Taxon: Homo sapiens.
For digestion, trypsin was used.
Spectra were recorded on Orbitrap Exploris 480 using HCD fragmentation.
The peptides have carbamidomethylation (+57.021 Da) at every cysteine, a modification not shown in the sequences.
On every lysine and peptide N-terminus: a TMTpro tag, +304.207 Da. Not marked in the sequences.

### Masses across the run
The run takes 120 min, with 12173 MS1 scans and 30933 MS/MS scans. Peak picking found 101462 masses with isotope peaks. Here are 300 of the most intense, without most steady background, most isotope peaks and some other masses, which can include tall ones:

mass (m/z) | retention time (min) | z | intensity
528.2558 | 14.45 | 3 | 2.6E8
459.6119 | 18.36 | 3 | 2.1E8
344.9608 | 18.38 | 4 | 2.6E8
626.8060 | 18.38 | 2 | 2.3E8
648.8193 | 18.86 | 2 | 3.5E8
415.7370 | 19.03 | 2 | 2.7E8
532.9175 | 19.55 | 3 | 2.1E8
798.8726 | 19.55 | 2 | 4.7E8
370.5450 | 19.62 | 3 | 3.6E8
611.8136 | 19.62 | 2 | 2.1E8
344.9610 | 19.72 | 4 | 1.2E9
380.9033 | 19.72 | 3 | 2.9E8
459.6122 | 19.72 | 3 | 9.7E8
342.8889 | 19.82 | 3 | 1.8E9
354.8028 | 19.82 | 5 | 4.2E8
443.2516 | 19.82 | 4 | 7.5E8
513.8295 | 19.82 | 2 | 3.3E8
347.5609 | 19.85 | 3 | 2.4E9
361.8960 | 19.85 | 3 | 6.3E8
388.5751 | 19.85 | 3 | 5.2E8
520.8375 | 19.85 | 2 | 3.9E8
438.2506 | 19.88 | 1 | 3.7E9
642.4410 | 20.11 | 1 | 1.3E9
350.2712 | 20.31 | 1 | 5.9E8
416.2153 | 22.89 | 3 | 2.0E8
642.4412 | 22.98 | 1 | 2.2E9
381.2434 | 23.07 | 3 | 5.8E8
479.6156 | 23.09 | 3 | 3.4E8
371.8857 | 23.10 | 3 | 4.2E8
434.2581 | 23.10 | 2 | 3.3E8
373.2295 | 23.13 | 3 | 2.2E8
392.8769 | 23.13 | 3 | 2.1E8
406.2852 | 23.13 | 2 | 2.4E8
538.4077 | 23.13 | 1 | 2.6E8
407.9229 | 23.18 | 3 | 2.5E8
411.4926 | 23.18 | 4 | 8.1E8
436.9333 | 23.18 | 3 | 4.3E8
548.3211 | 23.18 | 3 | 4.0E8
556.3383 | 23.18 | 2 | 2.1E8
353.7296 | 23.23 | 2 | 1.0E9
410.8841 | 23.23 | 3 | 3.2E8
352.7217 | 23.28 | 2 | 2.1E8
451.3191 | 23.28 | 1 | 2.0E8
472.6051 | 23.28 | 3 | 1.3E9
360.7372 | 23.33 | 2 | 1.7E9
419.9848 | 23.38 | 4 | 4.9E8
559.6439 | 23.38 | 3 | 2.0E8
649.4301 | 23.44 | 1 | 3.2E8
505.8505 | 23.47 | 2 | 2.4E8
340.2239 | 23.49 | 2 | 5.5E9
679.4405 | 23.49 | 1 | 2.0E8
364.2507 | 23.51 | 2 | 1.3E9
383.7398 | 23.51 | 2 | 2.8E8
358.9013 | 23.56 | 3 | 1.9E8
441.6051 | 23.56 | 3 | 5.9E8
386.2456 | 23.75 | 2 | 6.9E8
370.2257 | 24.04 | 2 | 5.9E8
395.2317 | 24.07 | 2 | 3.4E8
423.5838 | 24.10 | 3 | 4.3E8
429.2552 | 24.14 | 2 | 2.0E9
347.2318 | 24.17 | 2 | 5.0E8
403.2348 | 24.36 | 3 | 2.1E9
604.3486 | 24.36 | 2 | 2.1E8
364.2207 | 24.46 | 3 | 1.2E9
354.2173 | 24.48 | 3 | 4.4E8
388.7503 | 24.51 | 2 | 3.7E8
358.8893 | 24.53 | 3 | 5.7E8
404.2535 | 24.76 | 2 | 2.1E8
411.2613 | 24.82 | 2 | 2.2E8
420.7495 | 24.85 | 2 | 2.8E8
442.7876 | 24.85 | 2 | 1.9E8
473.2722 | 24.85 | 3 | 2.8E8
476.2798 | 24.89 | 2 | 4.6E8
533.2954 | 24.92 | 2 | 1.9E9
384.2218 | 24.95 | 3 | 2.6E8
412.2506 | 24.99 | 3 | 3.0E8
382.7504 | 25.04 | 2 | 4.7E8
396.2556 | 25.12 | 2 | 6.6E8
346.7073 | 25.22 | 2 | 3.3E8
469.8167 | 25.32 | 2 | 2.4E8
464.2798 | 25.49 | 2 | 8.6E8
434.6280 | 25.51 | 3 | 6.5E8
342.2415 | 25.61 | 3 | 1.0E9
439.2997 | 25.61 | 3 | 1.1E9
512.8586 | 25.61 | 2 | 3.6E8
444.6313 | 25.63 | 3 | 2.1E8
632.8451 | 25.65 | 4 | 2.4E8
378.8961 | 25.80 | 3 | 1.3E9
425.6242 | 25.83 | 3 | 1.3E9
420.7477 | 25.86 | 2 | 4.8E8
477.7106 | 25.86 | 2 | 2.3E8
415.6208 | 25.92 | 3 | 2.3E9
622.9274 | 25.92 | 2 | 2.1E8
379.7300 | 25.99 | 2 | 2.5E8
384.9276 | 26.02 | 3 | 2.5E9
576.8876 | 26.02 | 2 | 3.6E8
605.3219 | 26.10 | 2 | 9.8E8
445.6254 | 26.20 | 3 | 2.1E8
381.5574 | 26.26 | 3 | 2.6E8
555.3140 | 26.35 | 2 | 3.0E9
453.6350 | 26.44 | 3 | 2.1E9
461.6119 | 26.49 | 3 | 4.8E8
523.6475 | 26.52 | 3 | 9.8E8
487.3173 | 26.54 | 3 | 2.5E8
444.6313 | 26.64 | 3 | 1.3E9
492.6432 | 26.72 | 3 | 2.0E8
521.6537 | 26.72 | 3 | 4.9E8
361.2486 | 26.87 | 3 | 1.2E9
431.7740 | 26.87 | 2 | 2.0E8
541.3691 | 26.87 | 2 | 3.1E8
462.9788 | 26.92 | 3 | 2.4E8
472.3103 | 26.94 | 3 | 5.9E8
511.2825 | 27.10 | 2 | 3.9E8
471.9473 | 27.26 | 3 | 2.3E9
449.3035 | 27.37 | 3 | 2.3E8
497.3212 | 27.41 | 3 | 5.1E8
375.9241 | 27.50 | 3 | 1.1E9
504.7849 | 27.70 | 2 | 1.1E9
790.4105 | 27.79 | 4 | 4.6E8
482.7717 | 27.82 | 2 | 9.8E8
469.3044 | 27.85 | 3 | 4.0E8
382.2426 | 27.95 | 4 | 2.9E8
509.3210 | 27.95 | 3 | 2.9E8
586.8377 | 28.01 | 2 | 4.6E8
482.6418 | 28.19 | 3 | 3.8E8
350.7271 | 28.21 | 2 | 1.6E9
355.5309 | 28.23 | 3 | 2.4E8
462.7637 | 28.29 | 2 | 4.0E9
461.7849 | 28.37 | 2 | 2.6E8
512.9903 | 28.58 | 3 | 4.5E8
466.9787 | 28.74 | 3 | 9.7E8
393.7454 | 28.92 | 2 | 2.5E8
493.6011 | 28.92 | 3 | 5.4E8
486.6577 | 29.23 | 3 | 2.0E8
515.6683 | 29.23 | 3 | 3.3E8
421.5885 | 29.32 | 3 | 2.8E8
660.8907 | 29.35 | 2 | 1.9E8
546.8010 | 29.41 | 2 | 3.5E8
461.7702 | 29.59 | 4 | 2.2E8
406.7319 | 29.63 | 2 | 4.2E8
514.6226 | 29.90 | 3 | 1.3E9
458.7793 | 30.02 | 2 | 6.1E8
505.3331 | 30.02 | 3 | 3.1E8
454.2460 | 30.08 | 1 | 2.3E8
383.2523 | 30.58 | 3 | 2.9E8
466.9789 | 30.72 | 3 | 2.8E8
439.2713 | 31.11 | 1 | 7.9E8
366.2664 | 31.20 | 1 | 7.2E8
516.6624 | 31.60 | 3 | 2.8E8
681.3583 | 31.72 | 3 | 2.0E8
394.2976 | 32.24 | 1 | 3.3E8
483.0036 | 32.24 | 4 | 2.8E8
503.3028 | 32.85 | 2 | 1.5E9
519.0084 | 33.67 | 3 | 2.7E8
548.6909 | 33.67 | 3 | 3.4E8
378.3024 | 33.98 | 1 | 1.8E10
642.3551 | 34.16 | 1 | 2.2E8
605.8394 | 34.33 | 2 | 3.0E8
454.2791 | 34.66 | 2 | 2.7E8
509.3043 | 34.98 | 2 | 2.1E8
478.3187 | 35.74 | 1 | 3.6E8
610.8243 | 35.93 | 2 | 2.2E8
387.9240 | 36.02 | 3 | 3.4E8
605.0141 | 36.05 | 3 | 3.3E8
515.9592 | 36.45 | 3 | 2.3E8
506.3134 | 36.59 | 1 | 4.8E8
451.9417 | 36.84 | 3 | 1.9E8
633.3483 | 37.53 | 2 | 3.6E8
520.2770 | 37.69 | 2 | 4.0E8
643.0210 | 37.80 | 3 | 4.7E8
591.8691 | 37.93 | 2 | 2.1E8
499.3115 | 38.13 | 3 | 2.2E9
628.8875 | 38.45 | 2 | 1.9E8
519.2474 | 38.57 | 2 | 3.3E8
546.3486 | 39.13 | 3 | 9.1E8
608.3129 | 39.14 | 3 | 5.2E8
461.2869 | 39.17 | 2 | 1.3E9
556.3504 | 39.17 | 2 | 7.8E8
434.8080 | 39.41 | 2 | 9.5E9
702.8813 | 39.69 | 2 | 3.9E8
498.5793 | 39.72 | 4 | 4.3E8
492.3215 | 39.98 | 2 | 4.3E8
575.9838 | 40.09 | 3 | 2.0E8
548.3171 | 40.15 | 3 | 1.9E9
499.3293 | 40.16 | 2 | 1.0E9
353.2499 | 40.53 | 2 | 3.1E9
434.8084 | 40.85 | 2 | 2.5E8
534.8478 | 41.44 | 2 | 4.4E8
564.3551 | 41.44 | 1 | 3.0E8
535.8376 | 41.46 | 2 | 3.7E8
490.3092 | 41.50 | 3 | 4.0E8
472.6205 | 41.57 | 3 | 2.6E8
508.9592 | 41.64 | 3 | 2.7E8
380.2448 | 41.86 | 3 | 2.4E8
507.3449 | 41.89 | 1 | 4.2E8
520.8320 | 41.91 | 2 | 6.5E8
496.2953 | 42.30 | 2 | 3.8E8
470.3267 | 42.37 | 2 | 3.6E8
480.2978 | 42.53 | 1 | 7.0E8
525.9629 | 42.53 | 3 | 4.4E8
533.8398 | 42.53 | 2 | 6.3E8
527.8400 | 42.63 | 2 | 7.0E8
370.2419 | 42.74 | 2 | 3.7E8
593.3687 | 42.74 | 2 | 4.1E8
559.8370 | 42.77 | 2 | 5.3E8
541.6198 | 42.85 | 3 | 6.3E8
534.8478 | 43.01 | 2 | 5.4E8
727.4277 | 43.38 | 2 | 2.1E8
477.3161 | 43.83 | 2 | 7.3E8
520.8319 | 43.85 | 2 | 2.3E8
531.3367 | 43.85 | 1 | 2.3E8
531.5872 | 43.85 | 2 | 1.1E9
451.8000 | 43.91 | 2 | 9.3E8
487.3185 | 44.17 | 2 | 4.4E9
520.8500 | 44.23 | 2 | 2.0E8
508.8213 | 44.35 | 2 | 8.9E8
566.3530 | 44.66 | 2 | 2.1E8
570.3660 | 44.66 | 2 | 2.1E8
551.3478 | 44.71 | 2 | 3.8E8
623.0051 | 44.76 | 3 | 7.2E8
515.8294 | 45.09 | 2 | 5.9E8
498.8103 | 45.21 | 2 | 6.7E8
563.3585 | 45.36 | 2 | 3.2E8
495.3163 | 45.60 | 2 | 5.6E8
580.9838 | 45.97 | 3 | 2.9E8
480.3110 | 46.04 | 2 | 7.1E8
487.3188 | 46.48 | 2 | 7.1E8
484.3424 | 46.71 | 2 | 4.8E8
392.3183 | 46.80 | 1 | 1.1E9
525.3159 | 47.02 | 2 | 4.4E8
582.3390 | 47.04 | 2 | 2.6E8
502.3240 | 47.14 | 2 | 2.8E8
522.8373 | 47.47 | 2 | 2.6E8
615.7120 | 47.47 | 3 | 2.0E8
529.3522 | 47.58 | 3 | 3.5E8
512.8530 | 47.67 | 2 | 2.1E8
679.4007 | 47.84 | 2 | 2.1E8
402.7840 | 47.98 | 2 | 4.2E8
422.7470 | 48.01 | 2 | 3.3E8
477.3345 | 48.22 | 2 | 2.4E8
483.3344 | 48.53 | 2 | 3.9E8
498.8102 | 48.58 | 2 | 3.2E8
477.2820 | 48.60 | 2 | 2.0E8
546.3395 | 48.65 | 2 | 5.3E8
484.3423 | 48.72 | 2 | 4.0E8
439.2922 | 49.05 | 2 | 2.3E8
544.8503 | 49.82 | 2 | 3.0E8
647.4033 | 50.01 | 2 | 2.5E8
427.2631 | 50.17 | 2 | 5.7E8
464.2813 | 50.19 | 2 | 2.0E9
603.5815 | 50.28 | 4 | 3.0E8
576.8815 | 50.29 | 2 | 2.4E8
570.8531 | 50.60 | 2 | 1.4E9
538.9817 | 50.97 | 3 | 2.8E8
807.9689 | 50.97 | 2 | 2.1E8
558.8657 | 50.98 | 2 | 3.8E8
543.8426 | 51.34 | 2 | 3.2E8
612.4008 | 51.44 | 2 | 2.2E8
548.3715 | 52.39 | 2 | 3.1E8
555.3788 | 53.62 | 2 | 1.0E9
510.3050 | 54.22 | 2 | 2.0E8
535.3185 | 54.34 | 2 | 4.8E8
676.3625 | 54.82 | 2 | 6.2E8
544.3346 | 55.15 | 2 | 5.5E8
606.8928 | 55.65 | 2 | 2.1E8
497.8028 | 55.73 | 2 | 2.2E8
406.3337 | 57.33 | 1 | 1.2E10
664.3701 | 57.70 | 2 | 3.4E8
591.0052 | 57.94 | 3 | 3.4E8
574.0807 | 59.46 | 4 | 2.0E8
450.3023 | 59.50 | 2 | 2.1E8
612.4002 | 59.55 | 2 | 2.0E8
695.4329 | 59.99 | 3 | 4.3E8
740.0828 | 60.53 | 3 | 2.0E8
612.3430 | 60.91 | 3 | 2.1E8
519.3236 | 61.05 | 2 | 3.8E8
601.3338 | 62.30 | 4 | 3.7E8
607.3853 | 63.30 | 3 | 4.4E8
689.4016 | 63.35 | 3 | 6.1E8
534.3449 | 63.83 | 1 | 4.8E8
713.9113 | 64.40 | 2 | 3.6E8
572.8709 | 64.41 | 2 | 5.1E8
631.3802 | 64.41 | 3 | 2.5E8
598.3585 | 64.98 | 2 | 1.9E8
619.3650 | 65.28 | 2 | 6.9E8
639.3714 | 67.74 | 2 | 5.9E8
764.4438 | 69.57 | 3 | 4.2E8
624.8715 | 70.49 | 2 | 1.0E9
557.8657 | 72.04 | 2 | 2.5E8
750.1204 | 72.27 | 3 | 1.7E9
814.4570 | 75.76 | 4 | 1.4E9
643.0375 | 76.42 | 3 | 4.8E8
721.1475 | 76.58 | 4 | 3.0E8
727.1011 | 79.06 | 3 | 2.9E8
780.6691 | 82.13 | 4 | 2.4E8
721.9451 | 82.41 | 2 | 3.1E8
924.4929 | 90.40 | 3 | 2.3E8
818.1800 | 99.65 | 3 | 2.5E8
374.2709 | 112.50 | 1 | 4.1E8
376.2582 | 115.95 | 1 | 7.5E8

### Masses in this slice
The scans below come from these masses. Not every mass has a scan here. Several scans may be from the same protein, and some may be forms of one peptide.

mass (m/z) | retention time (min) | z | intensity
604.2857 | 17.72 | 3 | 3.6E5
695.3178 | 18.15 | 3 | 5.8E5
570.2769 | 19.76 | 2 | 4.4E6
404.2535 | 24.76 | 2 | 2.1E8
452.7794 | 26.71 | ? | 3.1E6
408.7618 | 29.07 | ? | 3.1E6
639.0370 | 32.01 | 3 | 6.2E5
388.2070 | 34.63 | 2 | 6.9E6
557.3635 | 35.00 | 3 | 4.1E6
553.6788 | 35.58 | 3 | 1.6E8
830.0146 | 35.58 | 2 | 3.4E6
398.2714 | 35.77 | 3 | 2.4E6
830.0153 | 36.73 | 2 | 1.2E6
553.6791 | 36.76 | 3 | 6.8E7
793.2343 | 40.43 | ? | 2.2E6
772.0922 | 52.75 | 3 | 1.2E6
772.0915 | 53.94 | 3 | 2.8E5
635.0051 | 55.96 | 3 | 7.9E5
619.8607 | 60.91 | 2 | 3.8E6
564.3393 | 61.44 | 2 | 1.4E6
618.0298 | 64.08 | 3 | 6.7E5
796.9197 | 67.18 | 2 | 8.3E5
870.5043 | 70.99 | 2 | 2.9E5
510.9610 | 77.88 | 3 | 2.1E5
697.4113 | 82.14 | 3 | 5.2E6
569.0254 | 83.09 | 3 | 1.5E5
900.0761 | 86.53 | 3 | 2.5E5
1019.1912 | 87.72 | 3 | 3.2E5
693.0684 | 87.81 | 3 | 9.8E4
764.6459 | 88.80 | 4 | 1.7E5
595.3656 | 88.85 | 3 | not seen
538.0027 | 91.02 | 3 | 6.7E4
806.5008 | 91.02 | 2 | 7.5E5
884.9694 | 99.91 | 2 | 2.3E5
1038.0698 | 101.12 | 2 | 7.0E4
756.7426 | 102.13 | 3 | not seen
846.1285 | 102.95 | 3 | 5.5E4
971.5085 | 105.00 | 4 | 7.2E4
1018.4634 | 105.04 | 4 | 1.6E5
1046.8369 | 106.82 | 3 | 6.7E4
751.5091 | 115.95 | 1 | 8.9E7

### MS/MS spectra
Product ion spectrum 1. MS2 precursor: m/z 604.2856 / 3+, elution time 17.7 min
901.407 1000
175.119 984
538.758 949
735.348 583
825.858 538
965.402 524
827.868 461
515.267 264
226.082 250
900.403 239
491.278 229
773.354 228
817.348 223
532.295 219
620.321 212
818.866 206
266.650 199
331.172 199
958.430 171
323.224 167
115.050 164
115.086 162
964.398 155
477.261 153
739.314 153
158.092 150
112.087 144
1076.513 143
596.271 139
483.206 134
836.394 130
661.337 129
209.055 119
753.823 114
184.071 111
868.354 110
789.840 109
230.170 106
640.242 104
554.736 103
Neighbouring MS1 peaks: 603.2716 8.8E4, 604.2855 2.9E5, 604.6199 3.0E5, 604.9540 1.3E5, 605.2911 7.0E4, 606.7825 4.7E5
Proposed peptide: GEEDTGQEEGGSRR [high, 99%]
Peak identities: 175.119 is y(1), 532.295 is y(5), 266.650 is y(5)^2+, 661.337 is y(6), 331.172 is y(6)^2+, 1076.513 is y(10), 538.758 is y(10)^2+, 596.271 is y(11)^2+, 491.278 is b(2), 620.321 is b(3), 735.348 is b(4), 836.394 is b(5), 818.866 is b(13)^2+, 158.092 is y(1)-NH3, 515.267 is y(5)-NH3, 773.354 is y(7)-NH3, 901.407 is y(8)-NH3, 958.430 is y(9)-NH3, 115.050 is internal GG, 112.087 is imm(R-NH3)

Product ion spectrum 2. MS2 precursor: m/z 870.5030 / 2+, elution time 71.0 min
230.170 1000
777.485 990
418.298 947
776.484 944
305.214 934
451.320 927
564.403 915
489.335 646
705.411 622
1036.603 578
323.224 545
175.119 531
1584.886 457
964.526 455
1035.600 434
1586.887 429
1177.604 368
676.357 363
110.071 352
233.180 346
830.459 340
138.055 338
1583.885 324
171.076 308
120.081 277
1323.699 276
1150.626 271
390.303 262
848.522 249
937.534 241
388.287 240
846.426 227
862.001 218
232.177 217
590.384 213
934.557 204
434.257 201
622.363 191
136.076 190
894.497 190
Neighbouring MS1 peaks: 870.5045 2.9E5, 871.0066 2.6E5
Proposed peptide: LATN[+0.9840]TSAPDLK [high, 99%]
Peak identities: 451.320 is y(1), 564.403 is y(2), 776.484 is y(4), 934.557 is y(6), 1035.600 is y(7), 1150.626 is y(8), 418.298 is b(1), 489.335 is b(2), 590.384 is b(3), 705.411 is b(4), 964.526 is b(7), 390.303 is a(1), 305.214 is cleaved tag

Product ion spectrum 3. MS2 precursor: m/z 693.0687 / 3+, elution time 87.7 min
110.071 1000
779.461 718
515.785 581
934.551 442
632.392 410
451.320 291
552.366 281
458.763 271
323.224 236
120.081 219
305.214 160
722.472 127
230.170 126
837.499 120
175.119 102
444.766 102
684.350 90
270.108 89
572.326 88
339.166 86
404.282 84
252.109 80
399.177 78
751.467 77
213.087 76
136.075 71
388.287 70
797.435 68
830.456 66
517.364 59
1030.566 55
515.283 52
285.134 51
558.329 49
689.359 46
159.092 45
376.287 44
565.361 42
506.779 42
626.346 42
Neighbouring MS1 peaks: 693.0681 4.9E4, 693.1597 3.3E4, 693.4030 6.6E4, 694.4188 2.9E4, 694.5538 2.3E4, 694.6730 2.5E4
Proposed peptide: VLDFHNLPDGITK [high, 99%]
Peak identities: 451.320 is y(1), 552.366 is y(2), 722.472 is y(4), 837.499 is y(5), 934.551 is y(6), 404.282 is b(1), 517.364 is b(2), 632.392 is b(3), 779.461 is b(4), 458.763 is b(5)^2+, 1030.566 is b(6), 515.785 is b(6)^2+, 572.326 is b(7)^2+, 506.779 is b(6)-H2O^2+, 376.287 is a(1), 751.467 is a(4), 213.087 is internal PD, 252.109 is internal HN, 270.108 is internal PDG, 285.134 is internal FH, 399.177 is internal FHN, 110.071 is imm(H), 120.081 is imm(F), 305.214 is cleaved tag

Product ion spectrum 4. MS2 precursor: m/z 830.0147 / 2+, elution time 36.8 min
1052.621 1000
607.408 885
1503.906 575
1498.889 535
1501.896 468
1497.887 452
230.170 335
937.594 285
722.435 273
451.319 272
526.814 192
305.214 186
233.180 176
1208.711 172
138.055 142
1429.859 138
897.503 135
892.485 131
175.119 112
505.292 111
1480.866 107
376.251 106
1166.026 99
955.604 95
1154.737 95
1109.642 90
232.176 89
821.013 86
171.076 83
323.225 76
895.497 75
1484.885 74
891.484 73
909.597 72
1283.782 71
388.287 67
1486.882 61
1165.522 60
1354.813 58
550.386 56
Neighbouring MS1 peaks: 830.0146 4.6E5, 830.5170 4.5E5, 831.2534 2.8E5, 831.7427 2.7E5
Proposed peptide: AEKN[+0.9840]GVK [high, 99%]
Peak identities: 451.319 is y(1), 550.386 is y(2), 607.408 is y(3), 722.435 is y(4), 1154.737 is y(5), 1283.782 is y(6), 376.251 is b(1), 505.292 is b(2), 937.594 is b(3), 1052.621 is b(4), 526.814 is b(4)^2+, 1109.642 is b(5), 1208.711 is b(6), 909.597 is a(3), 821.013 is precursor-H2O^2+, 305.214 is cleaved tag

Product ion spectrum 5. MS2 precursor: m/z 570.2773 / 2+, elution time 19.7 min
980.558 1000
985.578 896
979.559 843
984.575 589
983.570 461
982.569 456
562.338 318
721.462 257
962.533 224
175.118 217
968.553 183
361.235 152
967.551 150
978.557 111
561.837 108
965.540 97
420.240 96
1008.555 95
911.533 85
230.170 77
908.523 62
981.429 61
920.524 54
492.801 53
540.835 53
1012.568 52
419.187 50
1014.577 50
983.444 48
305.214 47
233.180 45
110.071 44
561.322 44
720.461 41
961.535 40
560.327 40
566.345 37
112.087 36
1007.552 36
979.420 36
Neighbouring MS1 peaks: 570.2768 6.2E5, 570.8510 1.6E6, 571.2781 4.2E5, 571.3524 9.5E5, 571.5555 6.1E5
Proposed peptide: not identified

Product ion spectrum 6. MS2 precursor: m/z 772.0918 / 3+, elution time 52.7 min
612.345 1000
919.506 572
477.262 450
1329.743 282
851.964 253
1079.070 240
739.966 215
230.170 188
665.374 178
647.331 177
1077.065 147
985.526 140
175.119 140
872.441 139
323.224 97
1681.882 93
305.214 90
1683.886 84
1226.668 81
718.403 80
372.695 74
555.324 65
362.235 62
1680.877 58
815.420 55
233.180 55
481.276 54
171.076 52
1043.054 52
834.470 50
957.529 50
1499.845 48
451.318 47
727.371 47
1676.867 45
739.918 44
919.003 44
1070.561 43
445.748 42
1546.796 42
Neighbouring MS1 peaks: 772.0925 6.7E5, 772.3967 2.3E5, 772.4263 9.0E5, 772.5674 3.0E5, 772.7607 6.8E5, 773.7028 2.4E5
Proposed peptide: GDP[+15.9949]GPAGLP[+15.9949]GKDGPP[+15.9949]GLR [medium, 70%]; else something else [very low, 30%]
Peak identities: 175.119 is y(1), 555.324 is y(5), 612.345 is y(6), 727.371 is y(7), 1329.743 is y(10), 665.374 is y(10)^2+, 1499.845 is y(12), 834.470 is y(14)^2+, 919.506 is y(16)^2+, 362.235 is b(1), 477.262 is b(2), 647.331 is b(4), 815.420 is b(6), 872.441 is b(7), 985.526 is b(8), 851.964 is b(12)^2+, 957.529 is a(8), 171.076 is internal P[+15.9949]G, 718.403 is internal P[+15.9949]GKD, 305.214 is cleaved tag

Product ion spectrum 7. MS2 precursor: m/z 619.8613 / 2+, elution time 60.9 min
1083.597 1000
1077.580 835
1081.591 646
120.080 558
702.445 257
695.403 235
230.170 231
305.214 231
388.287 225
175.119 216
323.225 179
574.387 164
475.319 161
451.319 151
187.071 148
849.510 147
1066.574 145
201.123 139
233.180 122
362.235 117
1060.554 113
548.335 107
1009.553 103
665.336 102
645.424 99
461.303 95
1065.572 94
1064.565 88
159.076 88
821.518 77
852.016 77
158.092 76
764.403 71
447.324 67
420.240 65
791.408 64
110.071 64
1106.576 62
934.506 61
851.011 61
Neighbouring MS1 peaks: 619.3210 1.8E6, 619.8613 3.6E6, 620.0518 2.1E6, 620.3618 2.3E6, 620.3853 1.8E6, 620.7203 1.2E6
Proposed peptide: GLVAGFQSR [high, 99%]
Peak identities: 175.119 is y(1), 665.336 is y(6), 764.403 is y(7), 362.235 is b(1), 475.319 is b(2), 574.387 is b(3), 645.424 is b(4), 702.445 is b(5), 849.510 is b(6), 158.092 is y(1)-NH3, 447.324 is a(2), 821.518 is a(6), 120.080 is imm(F), 305.214 is cleaved tag

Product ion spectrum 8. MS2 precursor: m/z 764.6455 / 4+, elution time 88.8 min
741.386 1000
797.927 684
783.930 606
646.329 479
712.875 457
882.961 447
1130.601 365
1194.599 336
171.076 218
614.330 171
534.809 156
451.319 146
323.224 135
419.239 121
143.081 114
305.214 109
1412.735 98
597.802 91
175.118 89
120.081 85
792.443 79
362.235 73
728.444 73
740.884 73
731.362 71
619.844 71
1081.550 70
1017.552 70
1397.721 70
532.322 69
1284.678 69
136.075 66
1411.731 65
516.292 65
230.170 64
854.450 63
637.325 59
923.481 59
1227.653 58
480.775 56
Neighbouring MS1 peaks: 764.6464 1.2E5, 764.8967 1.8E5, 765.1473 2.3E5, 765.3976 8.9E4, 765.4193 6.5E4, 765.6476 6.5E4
Proposed peptide: GPP[+15.9949]GRP[+15.9949]GLP[+15.9949]GADGLP[+15.9949]GPP[+15.9949]GTMLM[+15.9949]LPFR [medium, 65%]; else something else [very low, 35%]
Peak identities: 175.118 is y(1), 419.239 is y(3), 532.322 is y(4), 792.443 is y(6), 923.481 is y(7), 1081.550 is y(9), 1194.599 is y(10), 597.802 is y(10)^2+, 646.329 is y(11)^2+, 731.362 is y(13)^2+, 362.235 is b(1), 534.809 is b(8)^2+, 619.844 is b(10)^2+, 712.875 is b(12)^2+, 741.386 is b(13)^2+, 797.927 is b(14)^2+, 854.450 is b(15)^2+, 882.961 is b(16)^2+, 728.444 is y(6)-CH4SO, 1017.552 is y(9)-CH4SO, 1130.601 is y(10)-CH4SO, 1227.653 is y(11)-CH4SO, 614.330 is y(11)-CH4SO^2+, 637.325 is y(11)-H2O^2+, 1284.678 is y(12)-CH4SO, 1397.721 is y(13)-CH4SO, 143.081 is internal P[+15.9949]G-CO, 171.076 is internal P[+15.9949]G, 120.081 is imm(F), 305.214 is cleaved tag

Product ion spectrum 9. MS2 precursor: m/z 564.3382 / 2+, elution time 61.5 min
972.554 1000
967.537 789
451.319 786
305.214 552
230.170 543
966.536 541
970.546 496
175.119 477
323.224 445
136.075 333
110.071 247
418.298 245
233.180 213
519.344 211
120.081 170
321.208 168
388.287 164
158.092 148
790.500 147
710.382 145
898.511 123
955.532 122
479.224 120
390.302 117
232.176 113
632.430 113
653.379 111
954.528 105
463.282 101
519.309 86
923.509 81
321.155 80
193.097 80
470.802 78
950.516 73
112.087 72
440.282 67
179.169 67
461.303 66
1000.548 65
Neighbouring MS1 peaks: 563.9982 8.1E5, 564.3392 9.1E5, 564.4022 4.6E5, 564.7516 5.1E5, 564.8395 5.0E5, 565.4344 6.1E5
Proposed peptide: ITITGYR [high, 99%]
Peak identities: 175.119 is y(1), 710.382 is y(6), 418.298 is b(1), 519.344 is b(2), 632.430 is b(3), 790.500 is b(5), 158.092 is y(1)-NH3, 321.155 is y(2)-NH3, 479.224 is y(4)-NH3, 390.302 is a(1), 112.087 is imm(R-NH3), 136.075 is imm(Y), 305.214 is cleaved tag

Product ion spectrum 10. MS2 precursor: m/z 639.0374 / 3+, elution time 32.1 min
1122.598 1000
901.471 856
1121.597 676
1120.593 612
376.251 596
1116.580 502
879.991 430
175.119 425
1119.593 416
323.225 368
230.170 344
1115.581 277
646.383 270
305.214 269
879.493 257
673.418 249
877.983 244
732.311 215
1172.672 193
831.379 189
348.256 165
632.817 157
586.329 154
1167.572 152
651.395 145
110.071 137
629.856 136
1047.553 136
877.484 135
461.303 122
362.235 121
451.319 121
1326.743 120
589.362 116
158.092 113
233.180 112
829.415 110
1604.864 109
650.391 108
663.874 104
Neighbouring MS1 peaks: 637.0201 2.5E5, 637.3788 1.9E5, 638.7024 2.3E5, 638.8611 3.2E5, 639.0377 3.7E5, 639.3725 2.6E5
Proposed peptide: GVQGPP[+15.9949]GPAGKP[+15.9949]GR [very low, 30%]; else something else [medium, 70%]
Peak identities: 175.119 is y(1), 1172.672 is y(9), 1326.743 is y(11), 663.874 is y(11)^2+, 362.235 is b(1), 461.303 is b(2), 589.362 is b(3), 646.383 is b(4), 158.092 is y(1)-NH3, 1121.597 is b(10)-NH3, 305.214 is cleaved tag

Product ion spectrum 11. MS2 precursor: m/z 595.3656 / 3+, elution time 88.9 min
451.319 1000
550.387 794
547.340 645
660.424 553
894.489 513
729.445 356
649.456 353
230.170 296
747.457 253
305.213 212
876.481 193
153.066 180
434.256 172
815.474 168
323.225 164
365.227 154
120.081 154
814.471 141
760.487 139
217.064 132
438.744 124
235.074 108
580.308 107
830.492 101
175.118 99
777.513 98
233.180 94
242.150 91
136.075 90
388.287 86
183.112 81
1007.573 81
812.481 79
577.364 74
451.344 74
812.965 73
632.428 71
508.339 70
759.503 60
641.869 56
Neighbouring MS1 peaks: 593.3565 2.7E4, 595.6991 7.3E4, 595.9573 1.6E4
Proposed peptide: ELISM[+15.9949]IQVVK [high, 99%]
Peak identities: 451.319 is y(1), 550.387 is y(2), 649.456 is y(3), 777.513 is y(4), 434.256 is b(1), 547.340 is b(2), 660.424 is b(3), 747.457 is b(4), 894.489 is b(5), 1007.573 is b(6), 759.503 is y(4)-H2O, 760.487 is y(4)-NH3, 729.445 is b(4)-H2O, 830.492 is b(5)-CH4SO, 876.481 is b(5)-H2O, 632.428 is a(3), 217.064 is internal SM[+15.9949]-H2O, 235.074 is internal SM[+15.9949], 242.150 is internal IQ, 305.213 is cleaved tag

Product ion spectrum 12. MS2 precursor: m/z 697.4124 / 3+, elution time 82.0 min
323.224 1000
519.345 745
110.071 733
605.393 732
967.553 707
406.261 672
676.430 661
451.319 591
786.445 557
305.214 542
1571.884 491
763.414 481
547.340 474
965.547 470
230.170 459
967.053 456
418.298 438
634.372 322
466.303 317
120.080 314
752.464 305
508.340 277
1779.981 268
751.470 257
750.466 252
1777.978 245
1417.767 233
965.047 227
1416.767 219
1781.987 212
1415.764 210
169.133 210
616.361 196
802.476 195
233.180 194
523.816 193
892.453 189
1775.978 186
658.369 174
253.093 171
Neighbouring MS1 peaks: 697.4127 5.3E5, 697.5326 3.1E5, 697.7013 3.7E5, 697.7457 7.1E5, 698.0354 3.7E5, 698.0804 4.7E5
Proposed peptide: TIPWLEDRVPQK [high, 99%]
Peak identities: 451.319 is y(1), 676.430 is y(3), 466.303 is y(5)^2+, 523.816 is y(6)^2+, 1571.884 is y(10), 786.445 is y(10)^2+, 406.261 is b(1), 519.345 is b(2), 802.476 is b(4), 658.369 is b(8)^2+, 305.214 is cleaved tag

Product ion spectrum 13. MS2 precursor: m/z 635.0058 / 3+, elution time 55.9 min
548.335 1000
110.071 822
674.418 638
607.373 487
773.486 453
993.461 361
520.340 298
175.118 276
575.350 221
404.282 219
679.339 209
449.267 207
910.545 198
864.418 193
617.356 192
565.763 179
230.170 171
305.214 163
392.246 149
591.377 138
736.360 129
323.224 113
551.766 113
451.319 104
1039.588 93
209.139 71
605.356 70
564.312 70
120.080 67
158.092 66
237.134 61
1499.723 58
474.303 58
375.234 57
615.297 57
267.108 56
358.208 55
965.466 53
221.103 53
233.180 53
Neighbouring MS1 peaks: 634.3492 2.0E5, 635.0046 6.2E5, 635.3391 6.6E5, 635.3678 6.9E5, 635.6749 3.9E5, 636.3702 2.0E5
Proposed peptide: VCDGQEHVVTVSLR [high, 99%]
Peak identities: 175.118 is y(1), 375.234 is y(3), 474.303 is y(4), 575.350 is y(5), 674.418 is y(6), 773.486 is y(7), 910.545 is y(8), 1039.588 is y(9), 1499.723 is y(13), 404.282 is b(1), 564.312 is b(2), 679.339 is b(3), 736.360 is b(4), 864.418 is b(5), 993.461 is b(6), 565.763 is b(7)^2+, 615.297 is b(8)^2+, 158.092 is y(1)-NH3, 358.208 is y(3)-NH3, 965.466 is a(6), 209.139 is internal HV-CO, 237.134 is internal HV, 267.108 is internal EH, 110.071 is imm(H), 305.214 is cleaved tag

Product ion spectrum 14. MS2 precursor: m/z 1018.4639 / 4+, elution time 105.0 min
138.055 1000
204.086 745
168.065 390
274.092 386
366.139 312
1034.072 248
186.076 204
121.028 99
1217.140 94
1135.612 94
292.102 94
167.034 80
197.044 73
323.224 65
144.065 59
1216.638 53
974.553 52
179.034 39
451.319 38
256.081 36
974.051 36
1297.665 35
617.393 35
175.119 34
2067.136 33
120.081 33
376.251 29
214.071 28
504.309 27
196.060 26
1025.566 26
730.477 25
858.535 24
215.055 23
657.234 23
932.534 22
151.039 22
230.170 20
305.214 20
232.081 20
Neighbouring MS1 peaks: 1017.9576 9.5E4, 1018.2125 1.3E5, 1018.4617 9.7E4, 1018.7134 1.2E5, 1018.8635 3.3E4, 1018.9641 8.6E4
Proposed peptide: AQLLQGLGFN[+2204.7724]LTER isolated at M+2 [fairly high, 90%]
Peak identities: 175.119 is y(1), 376.251 is b(1), 504.309 is b(2), 617.393 is b(3), 730.477 is b(4), 858.535 is b(5), 138.055 is oxonium HexNAc fragment, 144.065 is oxonium HexNAc fragment, 168.065 is oxonium HexNAc-2H2O, 186.076 is oxonium HexNAc-H2O, 204.086 is oxonium HexNAc, 274.092 is oxonium NeuAc-H2O, 292.102 is oxonium NeuAc, 366.139 is oxonium HexHexNAc, 657.234 is oxonium HexHexNAcNeuAc, 932.534 is Y0^2+, 1034.072 is Y1^2+, 1135.612 is Y2^2+, 1216.638 is Y3^2+, 1297.665 is Y4^2+, 2067.136 is Y1, 120.081 is imm(F), 305.214 is cleaved tag, 1217.140 is Y3^2+ isotope

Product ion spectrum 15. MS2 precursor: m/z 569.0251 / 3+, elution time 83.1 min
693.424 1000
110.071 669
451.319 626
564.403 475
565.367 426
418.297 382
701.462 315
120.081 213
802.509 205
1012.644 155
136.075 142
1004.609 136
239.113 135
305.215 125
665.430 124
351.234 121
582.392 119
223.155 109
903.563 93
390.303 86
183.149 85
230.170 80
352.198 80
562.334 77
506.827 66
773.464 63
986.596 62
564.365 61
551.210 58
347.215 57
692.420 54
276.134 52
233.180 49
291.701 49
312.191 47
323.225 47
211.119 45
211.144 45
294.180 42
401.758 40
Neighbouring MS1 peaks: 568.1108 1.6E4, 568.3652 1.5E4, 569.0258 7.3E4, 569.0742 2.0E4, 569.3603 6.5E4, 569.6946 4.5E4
Proposed peptide: LFQPLTHLK [high, 99%]
Peak identities: 451.319 is y(1), 564.403 is y(2), 701.462 is y(3), 351.234 is y(3)^2+, 802.509 is y(4), 401.758 is y(4)^2+, 1012.644 is y(6), 506.827 is y(6)^2+, 418.297 is b(1), 565.367 is b(2), 693.424 is b(3), 903.563 is b(5), 1004.609 is b(6), 986.596 is b(6)-H2O, 562.334 is b(7)-H2O^2+, 390.303 is a(1), 665.430 is a(3), 183.149 is internal PL-CO, 211.119 is internal TH-CO, 211.144 is internal PL, 239.113 is internal TH, 276.134 is internal FQ, 294.180 is internal PLT-H2O, 312.191 is internal PLT, 352.198 is internal LTH, 110.071 is imm(H), 120.081 is imm(F), 305.215 is cleaved tag

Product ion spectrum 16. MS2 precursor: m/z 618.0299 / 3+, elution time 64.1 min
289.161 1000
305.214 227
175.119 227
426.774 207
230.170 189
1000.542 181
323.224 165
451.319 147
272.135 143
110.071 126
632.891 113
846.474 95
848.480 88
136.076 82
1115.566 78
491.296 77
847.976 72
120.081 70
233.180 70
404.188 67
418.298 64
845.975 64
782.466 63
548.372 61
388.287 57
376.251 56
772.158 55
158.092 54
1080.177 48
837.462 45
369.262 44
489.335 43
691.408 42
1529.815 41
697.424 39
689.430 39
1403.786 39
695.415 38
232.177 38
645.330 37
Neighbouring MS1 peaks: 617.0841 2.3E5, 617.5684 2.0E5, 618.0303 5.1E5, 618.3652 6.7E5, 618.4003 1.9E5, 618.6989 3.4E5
Proposed peptide: KDEILGIAN[+0.9840]NR [high, 99%]
Peak identities: 175.119 is y(1), 289.161 is y(2), 404.188 is y(3), 645.330 is y(6), 1000.542 is y(9), 1115.566 is y(10), 369.262 is b(1)^2+, 426.774 is b(2)^2+, 491.296 is b(3)^2+, 632.891 is b(6)^2+, 689.430 is b(7)^2+, 782.466 is b(9)^2+, 158.092 is y(1)-NH3, 272.135 is y(2)-NH3, 305.214 is cleaved tag

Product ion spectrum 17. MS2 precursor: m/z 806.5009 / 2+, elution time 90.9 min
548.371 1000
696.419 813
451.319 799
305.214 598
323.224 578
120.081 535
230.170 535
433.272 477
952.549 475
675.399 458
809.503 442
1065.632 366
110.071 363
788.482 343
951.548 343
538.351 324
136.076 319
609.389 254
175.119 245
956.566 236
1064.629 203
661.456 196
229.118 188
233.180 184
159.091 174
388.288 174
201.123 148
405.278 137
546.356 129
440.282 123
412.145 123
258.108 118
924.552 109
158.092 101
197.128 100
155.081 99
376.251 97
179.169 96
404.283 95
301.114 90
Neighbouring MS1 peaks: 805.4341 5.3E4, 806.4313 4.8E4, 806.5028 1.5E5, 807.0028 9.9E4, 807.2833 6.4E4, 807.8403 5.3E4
Proposed peptide: QLELYLPK [high, 99%]
Peak identities: 451.319 is y(1), 548.371 is y(2), 661.456 is y(3), 433.272 is b(1), 546.356 is b(2), 675.399 is b(3), 788.482 is b(4), 951.548 is b(5), 1064.629 is b(6), 405.278 is a(1), 136.076 is imm(Y), 305.214 is cleaved tag

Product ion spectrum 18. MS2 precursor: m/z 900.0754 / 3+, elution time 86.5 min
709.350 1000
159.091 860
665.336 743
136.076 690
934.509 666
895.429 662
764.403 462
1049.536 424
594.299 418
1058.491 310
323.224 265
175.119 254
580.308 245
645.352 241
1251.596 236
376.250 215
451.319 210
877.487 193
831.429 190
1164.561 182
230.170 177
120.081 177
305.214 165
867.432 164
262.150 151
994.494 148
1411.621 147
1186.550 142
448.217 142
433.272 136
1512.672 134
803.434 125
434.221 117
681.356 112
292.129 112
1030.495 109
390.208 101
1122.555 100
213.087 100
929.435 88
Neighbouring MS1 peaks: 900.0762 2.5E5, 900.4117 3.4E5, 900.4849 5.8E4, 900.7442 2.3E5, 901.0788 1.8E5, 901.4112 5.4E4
Against scan 7, this peptide measures about 1459.50 Da heavier. Shared peaks include that scan's y(1), y(6) and y(7).
Proposed peptide: AGM[+15.9949]EWYQTCSN[+0.9840]N[+0.9840]GLVAGFQSR [high, 99%]
Peak identities: 175.119 is y(1), 262.150 is y(2), 390.208 is y(3), 594.299 is y(5), 665.336 is y(6), 764.403 is y(7), 877.487 is y(8), 934.509 is y(9), 1049.536 is y(10), 1164.561 is y(11), 1251.596 is y(12), 1411.621 is y(13), 1512.672 is y(14), 376.250 is b(1), 433.272 is b(2), 580.308 is b(3), 709.350 is b(4), 895.429 is b(5), 1058.491 is b(6), 1186.550 is b(7), 645.352 is b(4)-CH4SO, 831.429 is b(5)-CH4SO, 994.494 is b(6)-CH4SO, 1122.555 is b(7)-CH4SO, 681.356 is a(4), 867.432 is a(5), 1030.495 is a(6), 292.129 is internal YQ, 120.081 is imm(F), 136.076 is imm(Y), 159.091 is imm(W), 305.214 is cleaved tag

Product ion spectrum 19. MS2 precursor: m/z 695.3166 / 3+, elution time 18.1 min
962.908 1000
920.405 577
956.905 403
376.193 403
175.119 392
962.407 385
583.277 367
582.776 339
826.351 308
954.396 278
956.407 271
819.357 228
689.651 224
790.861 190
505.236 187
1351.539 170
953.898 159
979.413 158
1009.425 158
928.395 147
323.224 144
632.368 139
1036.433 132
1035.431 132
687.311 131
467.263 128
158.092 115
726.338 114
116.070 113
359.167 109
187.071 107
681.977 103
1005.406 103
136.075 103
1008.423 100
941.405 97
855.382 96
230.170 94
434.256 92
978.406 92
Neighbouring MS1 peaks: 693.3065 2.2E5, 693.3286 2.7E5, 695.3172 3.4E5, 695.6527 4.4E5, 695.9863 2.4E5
Proposed peptide: EGSRGEEDTGQEEGGSR [fairly high, 90%]
Peak identities: 175.119 is y(1), 376.193 is y(4), 505.236 is y(5), 819.357 is y(8), 920.405 is y(9), 1035.431 is y(10), 434.256 is b(1), 582.776 is b(8)^2+, 158.092 is y(1)-NH3, 359.167 is y(4)-NH3, 583.277 is b(8)^2+ isotope, 1036.433 is y(10) isotope

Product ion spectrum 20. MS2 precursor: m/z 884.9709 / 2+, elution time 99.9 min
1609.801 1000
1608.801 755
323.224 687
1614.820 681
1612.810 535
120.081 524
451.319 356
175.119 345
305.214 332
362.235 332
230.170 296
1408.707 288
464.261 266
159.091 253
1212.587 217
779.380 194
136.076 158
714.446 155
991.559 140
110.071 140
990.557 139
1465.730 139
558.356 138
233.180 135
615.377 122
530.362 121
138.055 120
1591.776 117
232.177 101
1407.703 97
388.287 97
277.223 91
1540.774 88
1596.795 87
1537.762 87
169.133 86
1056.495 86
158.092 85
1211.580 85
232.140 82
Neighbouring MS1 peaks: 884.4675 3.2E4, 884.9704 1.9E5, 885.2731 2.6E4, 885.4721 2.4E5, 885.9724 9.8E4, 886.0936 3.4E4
Proposed peptide: GPVGVFEWEAFAR [high, 99%]
Peak identities: 175.119 is y(1), 464.261 is y(4), 779.380 is y(6), 1211.580 is y(10), 1407.703 is y(12), 362.235 is b(1), 558.356 is b(3), 615.377 is b(4), 714.446 is b(5), 990.557 is b(7), 158.092 is y(1)-NH3, 530.362 is a(3), 120.081 is imm(F), 159.091 is imm(W), 305.214 is cleaved tag, 991.559 is b(7) isotope

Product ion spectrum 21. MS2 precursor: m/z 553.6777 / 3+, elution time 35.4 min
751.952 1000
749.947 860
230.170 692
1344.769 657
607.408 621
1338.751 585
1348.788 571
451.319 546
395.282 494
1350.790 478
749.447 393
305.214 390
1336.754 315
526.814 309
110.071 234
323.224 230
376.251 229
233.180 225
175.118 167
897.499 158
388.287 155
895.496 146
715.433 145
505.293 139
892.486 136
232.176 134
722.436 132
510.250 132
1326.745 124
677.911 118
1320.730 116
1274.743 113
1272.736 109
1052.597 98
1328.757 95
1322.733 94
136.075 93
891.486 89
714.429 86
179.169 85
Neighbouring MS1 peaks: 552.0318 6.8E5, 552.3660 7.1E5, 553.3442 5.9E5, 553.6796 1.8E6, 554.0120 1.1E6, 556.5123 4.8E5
The same neutral mass as scan 4, at another charge. Recurring here: scan 4's b(1), b(2), b(4)^2+, y(1), y(3) and y(4).
Proposed peptide: AEKN[+0.9840]GVK [high, 99%]
Peak identities: 451.319 is y(1), 607.408 is y(3), 722.436 is y(4), 376.251 is b(1), 505.293 is b(2), 526.814 is b(4)^2+, 305.214 is cleaved tag

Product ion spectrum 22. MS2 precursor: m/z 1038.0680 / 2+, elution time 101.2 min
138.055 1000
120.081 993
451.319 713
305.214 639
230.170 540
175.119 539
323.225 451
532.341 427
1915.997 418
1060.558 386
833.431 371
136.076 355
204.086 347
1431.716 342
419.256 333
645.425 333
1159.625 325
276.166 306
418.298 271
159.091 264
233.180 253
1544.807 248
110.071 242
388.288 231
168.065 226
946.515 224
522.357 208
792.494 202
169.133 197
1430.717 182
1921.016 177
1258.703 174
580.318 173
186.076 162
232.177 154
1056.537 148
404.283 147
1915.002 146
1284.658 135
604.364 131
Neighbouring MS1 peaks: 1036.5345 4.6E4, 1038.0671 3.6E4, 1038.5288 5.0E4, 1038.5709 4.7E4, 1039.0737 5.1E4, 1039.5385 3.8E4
Proposed peptide: NIIFVETSFTTLETR [fairly high, 90%]
Peak identities: 175.119 is y(1), 276.166 is y(2), 1430.717 is y(12), 419.256 is b(1), 532.341 is b(2), 645.425 is b(3), 792.494 is b(4), 120.081 is imm(F), 305.214 is cleaved tag

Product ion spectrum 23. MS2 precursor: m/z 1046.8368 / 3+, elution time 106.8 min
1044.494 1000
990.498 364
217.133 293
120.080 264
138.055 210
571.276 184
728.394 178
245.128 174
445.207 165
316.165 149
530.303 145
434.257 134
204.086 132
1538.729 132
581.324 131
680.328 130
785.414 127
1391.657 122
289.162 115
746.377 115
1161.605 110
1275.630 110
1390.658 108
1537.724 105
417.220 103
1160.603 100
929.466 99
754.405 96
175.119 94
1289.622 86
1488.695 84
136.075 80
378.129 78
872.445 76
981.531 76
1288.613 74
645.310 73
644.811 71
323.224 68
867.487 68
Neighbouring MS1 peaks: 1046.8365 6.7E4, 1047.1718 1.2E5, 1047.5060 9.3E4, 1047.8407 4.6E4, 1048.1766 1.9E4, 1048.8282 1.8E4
Proposed peptide: EFFGSGDPFAELFDDLGPFSELQNR [high, 99%]
Peak identities: 175.119 is y(1), 289.162 is y(2), 417.220 is y(3), 530.303 is y(4), 746.377 is y(6), 990.498 is y(8), 1160.603 is y(10), 1275.630 is y(11), 1390.658 is y(12), 1537.724 is y(13), 434.257 is b(1), 581.324 is b(2), 728.394 is b(3), 785.414 is b(4), 872.445 is b(5), 929.466 is b(6), 1044.494 is b(7), 1288.613 is b(9), 1488.695 is b(11), 217.133 is internal PF-CO, 245.128 is internal PF, 316.165 is internal PFA, 378.129 is internal FDD, 445.207 is internal PFAE, 120.080 is imm(F), 1161.605 is y(10) isotope, 1289.622 is b(9) isotope, 1391.657 is y(12) isotope, 1538.729 is y(13) isotope

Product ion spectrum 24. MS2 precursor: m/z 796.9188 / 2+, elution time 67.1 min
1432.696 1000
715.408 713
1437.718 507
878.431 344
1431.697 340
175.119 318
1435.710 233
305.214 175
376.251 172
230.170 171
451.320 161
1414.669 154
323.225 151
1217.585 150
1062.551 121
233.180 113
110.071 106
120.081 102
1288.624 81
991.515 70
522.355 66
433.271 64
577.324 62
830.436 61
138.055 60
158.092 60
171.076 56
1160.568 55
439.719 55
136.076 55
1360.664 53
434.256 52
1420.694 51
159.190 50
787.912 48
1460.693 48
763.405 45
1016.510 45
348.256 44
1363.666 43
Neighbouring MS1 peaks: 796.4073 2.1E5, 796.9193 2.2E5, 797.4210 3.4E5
Proposed peptide: AGGSWDLAVQER [high, 99%]
Peak identities: 175.119 is y(1), 715.408 is y(6), 830.436 is y(7), 1016.510 is y(8), 1160.568 is y(10), 1217.585 is y(11), 376.251 is b(1), 433.271 is b(2), 577.324 is b(4), 763.405 is b(5), 878.431 is b(6), 991.515 is b(7), 1062.551 is b(8), 158.092 is y(1)-NH3, 348.256 is a(1), 787.912 is precursor-H2O^2+, 305.214 is cleaved tag

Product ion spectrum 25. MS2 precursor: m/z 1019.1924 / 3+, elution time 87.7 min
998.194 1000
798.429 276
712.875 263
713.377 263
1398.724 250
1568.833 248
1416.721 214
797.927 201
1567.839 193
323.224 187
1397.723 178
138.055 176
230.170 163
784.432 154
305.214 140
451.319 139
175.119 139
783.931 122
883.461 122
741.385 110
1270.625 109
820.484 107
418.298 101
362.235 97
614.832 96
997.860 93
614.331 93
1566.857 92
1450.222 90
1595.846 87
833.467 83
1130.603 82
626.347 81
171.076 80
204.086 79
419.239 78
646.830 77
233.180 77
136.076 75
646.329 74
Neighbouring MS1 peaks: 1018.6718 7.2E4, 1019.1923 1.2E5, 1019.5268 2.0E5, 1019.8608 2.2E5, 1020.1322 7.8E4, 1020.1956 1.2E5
Proposed peptide: GPP[+15.9949]GRP[+15.9949]GLP[+15.9949]GADGLP[+15.9949]GPP[+15.9949]GTM[+15.9949]LMLPFR [very low, 20%]; else GP[+15.9949]P[+15.9949]GRP[+15.9949]GLPGADGLP[+15.9949]GPP[+15.9949]GTM[+15.9949]LMLPFR [very low, 10%]; else GP[+15.9949]P[+15.9949]GRPGLP[+15.9949]GADGLP[+15.9949]GPP[+15.9949]GTM[+15.9949]LMLPFR [very low, 10%]; else something else [low, 60%]
Peak identities for the leading candidate: 175.119 is y(1), 419.239 is y(3), 646.329 is y(11)^2+, 362.235 is b(1), 712.875 is b(12)^2+, 741.385 is b(13)^2+, 797.927 is b(14)^2+, 1130.603 is y(10)-CH4SO, 614.331 is y(11)-CH4SO^2+, 1397.723 is y(13)-CH4SO, 997.860 is precursor-CH4SO^3+, 305.214 is cleaved tag, 614.832 is y(11)-CH4SO^2+ isotope, 646.830 is y(11)^2+ isotope, 713.377 is b(12)^2+ isotope, 798.429 is b(14)^2+ isotope, 1398.724 is y(13)-CH4SO isotope

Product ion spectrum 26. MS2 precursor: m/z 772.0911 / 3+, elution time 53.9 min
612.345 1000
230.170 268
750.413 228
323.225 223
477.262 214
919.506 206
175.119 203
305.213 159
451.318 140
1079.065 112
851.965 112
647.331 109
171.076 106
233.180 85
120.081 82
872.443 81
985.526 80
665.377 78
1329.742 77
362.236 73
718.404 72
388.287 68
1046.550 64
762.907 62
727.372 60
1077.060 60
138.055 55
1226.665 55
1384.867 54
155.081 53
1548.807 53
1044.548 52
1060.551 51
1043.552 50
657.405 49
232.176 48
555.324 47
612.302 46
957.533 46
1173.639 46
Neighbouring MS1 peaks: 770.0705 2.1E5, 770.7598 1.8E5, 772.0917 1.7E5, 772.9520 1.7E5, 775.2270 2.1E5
Proposed peptide: GDP[+15.9949]GPAGLP[+15.9949]GKDGPP[+15.9949]GLR [medium, 70%]; else something else [very low, 30%]
Peak identities: 175.119 is y(1), 555.324 is y(5), 612.345 is y(6), 727.372 is y(7), 1329.742 is y(10), 665.377 is y(10)^2+, 919.506 is y(16)^2+, 362.236 is b(1), 477.262 is b(2), 647.331 is b(4), 872.443 is b(7), 985.526 is b(8), 851.965 is b(12)^2+, 957.533 is a(8), 155.081 is internal GP, 171.076 is internal P[+15.9949]G, 718.404 is internal P[+15.9949]GKD, 305.213 is cleaved tag

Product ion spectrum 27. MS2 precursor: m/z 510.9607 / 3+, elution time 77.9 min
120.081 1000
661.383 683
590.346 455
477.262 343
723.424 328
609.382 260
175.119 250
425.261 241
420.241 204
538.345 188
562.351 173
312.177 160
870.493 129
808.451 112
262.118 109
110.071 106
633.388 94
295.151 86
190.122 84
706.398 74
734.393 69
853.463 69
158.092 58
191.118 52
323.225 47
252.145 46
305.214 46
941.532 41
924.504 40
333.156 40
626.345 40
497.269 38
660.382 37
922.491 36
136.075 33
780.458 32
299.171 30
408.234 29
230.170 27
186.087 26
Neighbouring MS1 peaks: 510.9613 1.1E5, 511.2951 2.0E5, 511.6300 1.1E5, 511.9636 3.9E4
Proposed peptide: DGLAFNALIHR [high, 99%]
Peak identities: 175.119 is y(1), 312.177 is y(2), 425.261 is y(3), 538.345 is y(4), 609.382 is y(5), 723.424 is y(6), 870.493 is y(7), 941.532 is y(8), 420.241 is b(1), 477.262 is b(2), 590.346 is b(3), 661.383 is b(4), 808.451 is b(5), 922.491 is b(6), 158.092 is y(1)-NH3, 295.151 is y(2)-NH3, 408.234 is y(3)-NH3, 706.398 is y(6)-NH3, 853.463 is y(7)-NH3, 924.504 is y(8)-NH3, 562.351 is a(3), 633.388 is a(4), 780.458 is a(5), 186.087 is internal NA, 262.118 is internal FN, 299.171 is internal NAL, 333.156 is internal AFN, 110.071 is imm(H), 120.081 is imm(F), 305.214 is cleaved tag

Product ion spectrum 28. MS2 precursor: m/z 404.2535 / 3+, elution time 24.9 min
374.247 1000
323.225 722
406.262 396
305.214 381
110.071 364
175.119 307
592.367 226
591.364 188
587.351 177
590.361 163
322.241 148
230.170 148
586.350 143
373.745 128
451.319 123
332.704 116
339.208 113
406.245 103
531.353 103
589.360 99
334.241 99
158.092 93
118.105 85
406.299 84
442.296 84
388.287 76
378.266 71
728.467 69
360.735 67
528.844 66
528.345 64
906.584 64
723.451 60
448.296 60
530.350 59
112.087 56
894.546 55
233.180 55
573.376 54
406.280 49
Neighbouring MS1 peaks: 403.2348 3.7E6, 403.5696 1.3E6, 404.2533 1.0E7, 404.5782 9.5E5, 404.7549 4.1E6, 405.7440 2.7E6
Proposed peptide: none found

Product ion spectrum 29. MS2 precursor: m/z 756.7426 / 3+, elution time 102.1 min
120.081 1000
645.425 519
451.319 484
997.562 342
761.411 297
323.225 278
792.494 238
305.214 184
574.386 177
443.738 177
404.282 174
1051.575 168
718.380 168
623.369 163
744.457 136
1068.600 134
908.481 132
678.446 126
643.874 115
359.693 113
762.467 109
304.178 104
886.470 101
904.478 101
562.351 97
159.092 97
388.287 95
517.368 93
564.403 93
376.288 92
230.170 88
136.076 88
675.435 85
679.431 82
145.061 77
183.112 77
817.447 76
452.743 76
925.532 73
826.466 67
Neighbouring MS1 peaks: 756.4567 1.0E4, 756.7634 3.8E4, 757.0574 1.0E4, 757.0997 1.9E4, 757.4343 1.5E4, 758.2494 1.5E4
Proposed peptide: GGDINFVFTGFSVN[+0.9840]GK [low, 45%]; else something else [low, 55%]
Peak identities: 451.319 is y(1), 623.369 is y(3), 761.411 is b(5), 908.481 is b(6), 120.081 is imm(F), 305.214 is cleaved tag

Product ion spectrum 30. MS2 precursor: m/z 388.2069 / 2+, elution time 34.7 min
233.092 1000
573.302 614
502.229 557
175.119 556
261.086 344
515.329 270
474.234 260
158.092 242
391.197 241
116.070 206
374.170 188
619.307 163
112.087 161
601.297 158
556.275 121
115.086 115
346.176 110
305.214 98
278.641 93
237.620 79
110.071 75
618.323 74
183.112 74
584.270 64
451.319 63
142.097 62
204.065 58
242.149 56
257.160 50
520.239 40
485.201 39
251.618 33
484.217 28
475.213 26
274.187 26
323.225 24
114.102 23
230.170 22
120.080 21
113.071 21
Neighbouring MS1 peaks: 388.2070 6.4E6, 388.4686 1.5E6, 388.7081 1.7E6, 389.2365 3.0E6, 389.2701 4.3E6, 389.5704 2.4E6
Proposed peptide: unidentified

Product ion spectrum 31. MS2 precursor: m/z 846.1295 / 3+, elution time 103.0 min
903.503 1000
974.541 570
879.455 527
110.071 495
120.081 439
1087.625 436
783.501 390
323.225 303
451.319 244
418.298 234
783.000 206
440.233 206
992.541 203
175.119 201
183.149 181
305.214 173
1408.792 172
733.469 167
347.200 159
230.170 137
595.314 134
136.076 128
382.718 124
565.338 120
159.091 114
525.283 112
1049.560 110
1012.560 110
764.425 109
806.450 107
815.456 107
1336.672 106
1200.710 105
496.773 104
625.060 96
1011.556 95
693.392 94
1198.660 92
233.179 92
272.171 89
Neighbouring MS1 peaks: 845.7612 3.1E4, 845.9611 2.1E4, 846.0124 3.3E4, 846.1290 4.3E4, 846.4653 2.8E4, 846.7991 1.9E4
Proposed peptide: LM[+15.9949]QADLGGTEILAPLQNIYR [high, 99%]
Peak identities: 175.119 is y(1), 806.450 is y(6), 903.503 is y(7), 974.541 is y(8), 1087.625 is y(9), 1200.710 is y(10), 418.298 is b(1), 565.338 is b(2), 693.392 is b(3), 764.425 is b(4), 879.455 is b(5), 992.541 is b(6), 1049.560 is b(7), 1336.672 is b(10), 815.456 is b(5)-CH4SO, 136.076 is imm(Y), 305.214 is cleaved tag

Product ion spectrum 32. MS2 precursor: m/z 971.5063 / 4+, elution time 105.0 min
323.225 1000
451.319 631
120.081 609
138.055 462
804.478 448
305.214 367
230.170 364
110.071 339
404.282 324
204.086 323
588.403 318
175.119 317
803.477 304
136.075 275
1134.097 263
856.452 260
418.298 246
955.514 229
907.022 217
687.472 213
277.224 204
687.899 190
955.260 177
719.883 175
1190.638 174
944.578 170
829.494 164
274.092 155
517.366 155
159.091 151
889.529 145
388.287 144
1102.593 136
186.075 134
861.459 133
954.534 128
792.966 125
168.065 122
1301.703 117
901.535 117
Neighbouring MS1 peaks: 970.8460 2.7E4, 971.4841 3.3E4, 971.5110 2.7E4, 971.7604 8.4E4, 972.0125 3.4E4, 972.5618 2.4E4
Proposed peptide: VLAVNQENEHLM[+15.9949]EDYEKLASDLLEWIR isolated at M+1 [fairly high, 85%]; else something else [very low, 15%]
Peak identities: 175.119 is y(1), 829.494 is y(6), 1102.593 is y(9), 404.282 is b(1), 517.366 is b(2), 588.403 is b(3), 687.472 is b(4), 1301.703 is b(9), 719.883 is b(10)^2+, 955.260 is precursor-CH4SO^4+, 110.071 is imm(H), 136.075 is imm(Y), 159.091 is imm(W), 305.214 is cleaved tag, 955.514 is precursor-CH4SO^4+ isotope

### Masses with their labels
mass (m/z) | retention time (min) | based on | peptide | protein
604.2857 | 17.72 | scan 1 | GEEDTGQEEGGSRR | HUWE1
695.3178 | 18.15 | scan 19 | EGSRGEEDTGQEEGGSR | HUWE1
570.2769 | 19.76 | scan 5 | unknown | -
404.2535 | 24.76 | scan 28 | unknown | -
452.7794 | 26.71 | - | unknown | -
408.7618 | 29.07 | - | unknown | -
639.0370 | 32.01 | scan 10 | GVQGPP[+15.9949]GPAGKP[+15.9949]GR (only a guess) | COL5A1, if the peptide is right
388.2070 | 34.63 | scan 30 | unknown | -
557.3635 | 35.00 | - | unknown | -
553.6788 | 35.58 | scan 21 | AEKN[+0.9840]GVK | PGK1
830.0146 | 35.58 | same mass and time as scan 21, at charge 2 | AEKN[+0.9840]GVK | PGK1
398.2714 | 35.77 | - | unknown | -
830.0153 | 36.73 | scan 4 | AEKN[+0.9840]GVK | PGK1
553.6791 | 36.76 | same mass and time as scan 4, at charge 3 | AEKN[+0.9840]GVK | PGK1
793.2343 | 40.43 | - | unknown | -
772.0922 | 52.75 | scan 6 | GDP[+15.9949]GPAGLP[+15.9949]GKDGPP[+15.9949]GLR (uncertain) | COL5A1, if the peptide is right
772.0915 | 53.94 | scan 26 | GDP[+15.9949]GPAGLP[+15.9949]GKDGPP[+15.9949]GLR (uncertain) | COL5A1, if the peptide is right
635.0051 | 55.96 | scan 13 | VCDGQEHVVTVSLR | GAS6
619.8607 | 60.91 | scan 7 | GLVAGFQSR | DPT
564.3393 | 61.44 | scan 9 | ITITGYR | NOMO1 (or a close relative)
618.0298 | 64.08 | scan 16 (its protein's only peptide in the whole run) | KDEILGIAN[+0.9840]NR | FERMT3 (rests on one peptide)
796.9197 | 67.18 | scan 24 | AGGSWDLAVQER | CPN2
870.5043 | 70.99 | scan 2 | LATN[+0.9840]TSAPDLK | MAP4
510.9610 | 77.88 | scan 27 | DGLAFNALIHR | ACTN4 (or a close relative)
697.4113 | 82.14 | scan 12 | TIPWLEDRVPQK | ACTN4
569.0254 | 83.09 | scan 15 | LFQPLTHLK | CPN2
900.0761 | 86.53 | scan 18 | AGM[+15.9949]EWYQTCSN[+0.9840]N[+0.9840]GLVAGFQSR | DPT
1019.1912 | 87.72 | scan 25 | GPP[+15.9949]GRP[+15.9949]GLP[+15.9949]GADGLP[+15.9949]GPP[+15.9949]GTM[+15.9949]LMLPFR (only a guess) | COL5A1 (or a close relative), if the peptide is right
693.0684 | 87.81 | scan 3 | VLDFHNLPDGITK | COL5A1
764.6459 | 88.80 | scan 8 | GPP[+15.9949]GRP[+15.9949]GLP[+15.9949]GADGLP[+15.9949]GPP[+15.9949]GTMLM[+15.9949]LPFR (uncertain) | COL5A1 (or a close relative), if the peptide is right
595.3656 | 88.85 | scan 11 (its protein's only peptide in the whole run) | ELISM[+15.9949]IQVVK | PTPRC (rests on one peptide)
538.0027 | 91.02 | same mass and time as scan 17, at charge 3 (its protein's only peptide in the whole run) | QLELYLPK | SERPINA5 (rests on one peptide)
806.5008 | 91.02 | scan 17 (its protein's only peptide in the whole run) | QLELYLPK | SERPINA5 (rests on one peptide)
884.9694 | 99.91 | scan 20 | GPVGVFEWEAFAR | PGK1
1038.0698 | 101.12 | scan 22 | NIIFVETSFTTLETR | CPN2
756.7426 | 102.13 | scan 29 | GGDINFVFTGFSVN[+0.9840]GK (only a guess) | NOMO1 (or a close relative), if the peptide is right
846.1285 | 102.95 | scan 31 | LM[+15.9949]QADLGGTEILAPLQNIYR | VWA5A
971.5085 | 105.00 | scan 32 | VLAVNQENEHLM[+15.9949]EDYEKLASDLLEWIR isolated at M+1 | ACTN4
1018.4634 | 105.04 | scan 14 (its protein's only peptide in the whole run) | AQLLQGLGFN[+2204.7724]LTER isolated at M+2 | SERPINA6 (rests on one peptide)
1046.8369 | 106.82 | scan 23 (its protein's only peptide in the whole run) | EFFGSGDPFAELFDDLGPFSELQNR | DNAJB2 (rests on one peptide)
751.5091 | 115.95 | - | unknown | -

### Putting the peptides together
- Scans 1 and 19: 2 peptides of E3 ubiquitin-protein ligase HUWE1 (HUWE1, Q7Z6Z7). These scans cover residues 1296-1313 of its 4374 residues.
- Scans 4, 20 and 21: 2 peptides of Phosphoglycerate kinase 1 (PGK1, P00558). These scans cover residues 273-279 and 338-350 of its 417 residues.
- Scans 7 and 18: 2 peptides of Dermatopontin (DPT, Q07507). These scans cover residues 98-118 of its 201 residues.
- Scans 12, 27 and 32: 3 peptides of Alpha-actinin-4 (ACTN4, O43707). These scans cover residues 194-204, 284-310 and 312-323 of its 911 residues. 1 of the peptides could also come from a close relative.
- Scans 15, 22 and 24: 3 peptides of Carboxypeptidase N subunit 2 (CPN2, P22792). These scans cover residues 53-67, 164-172 and 464-475 of its 545 residues.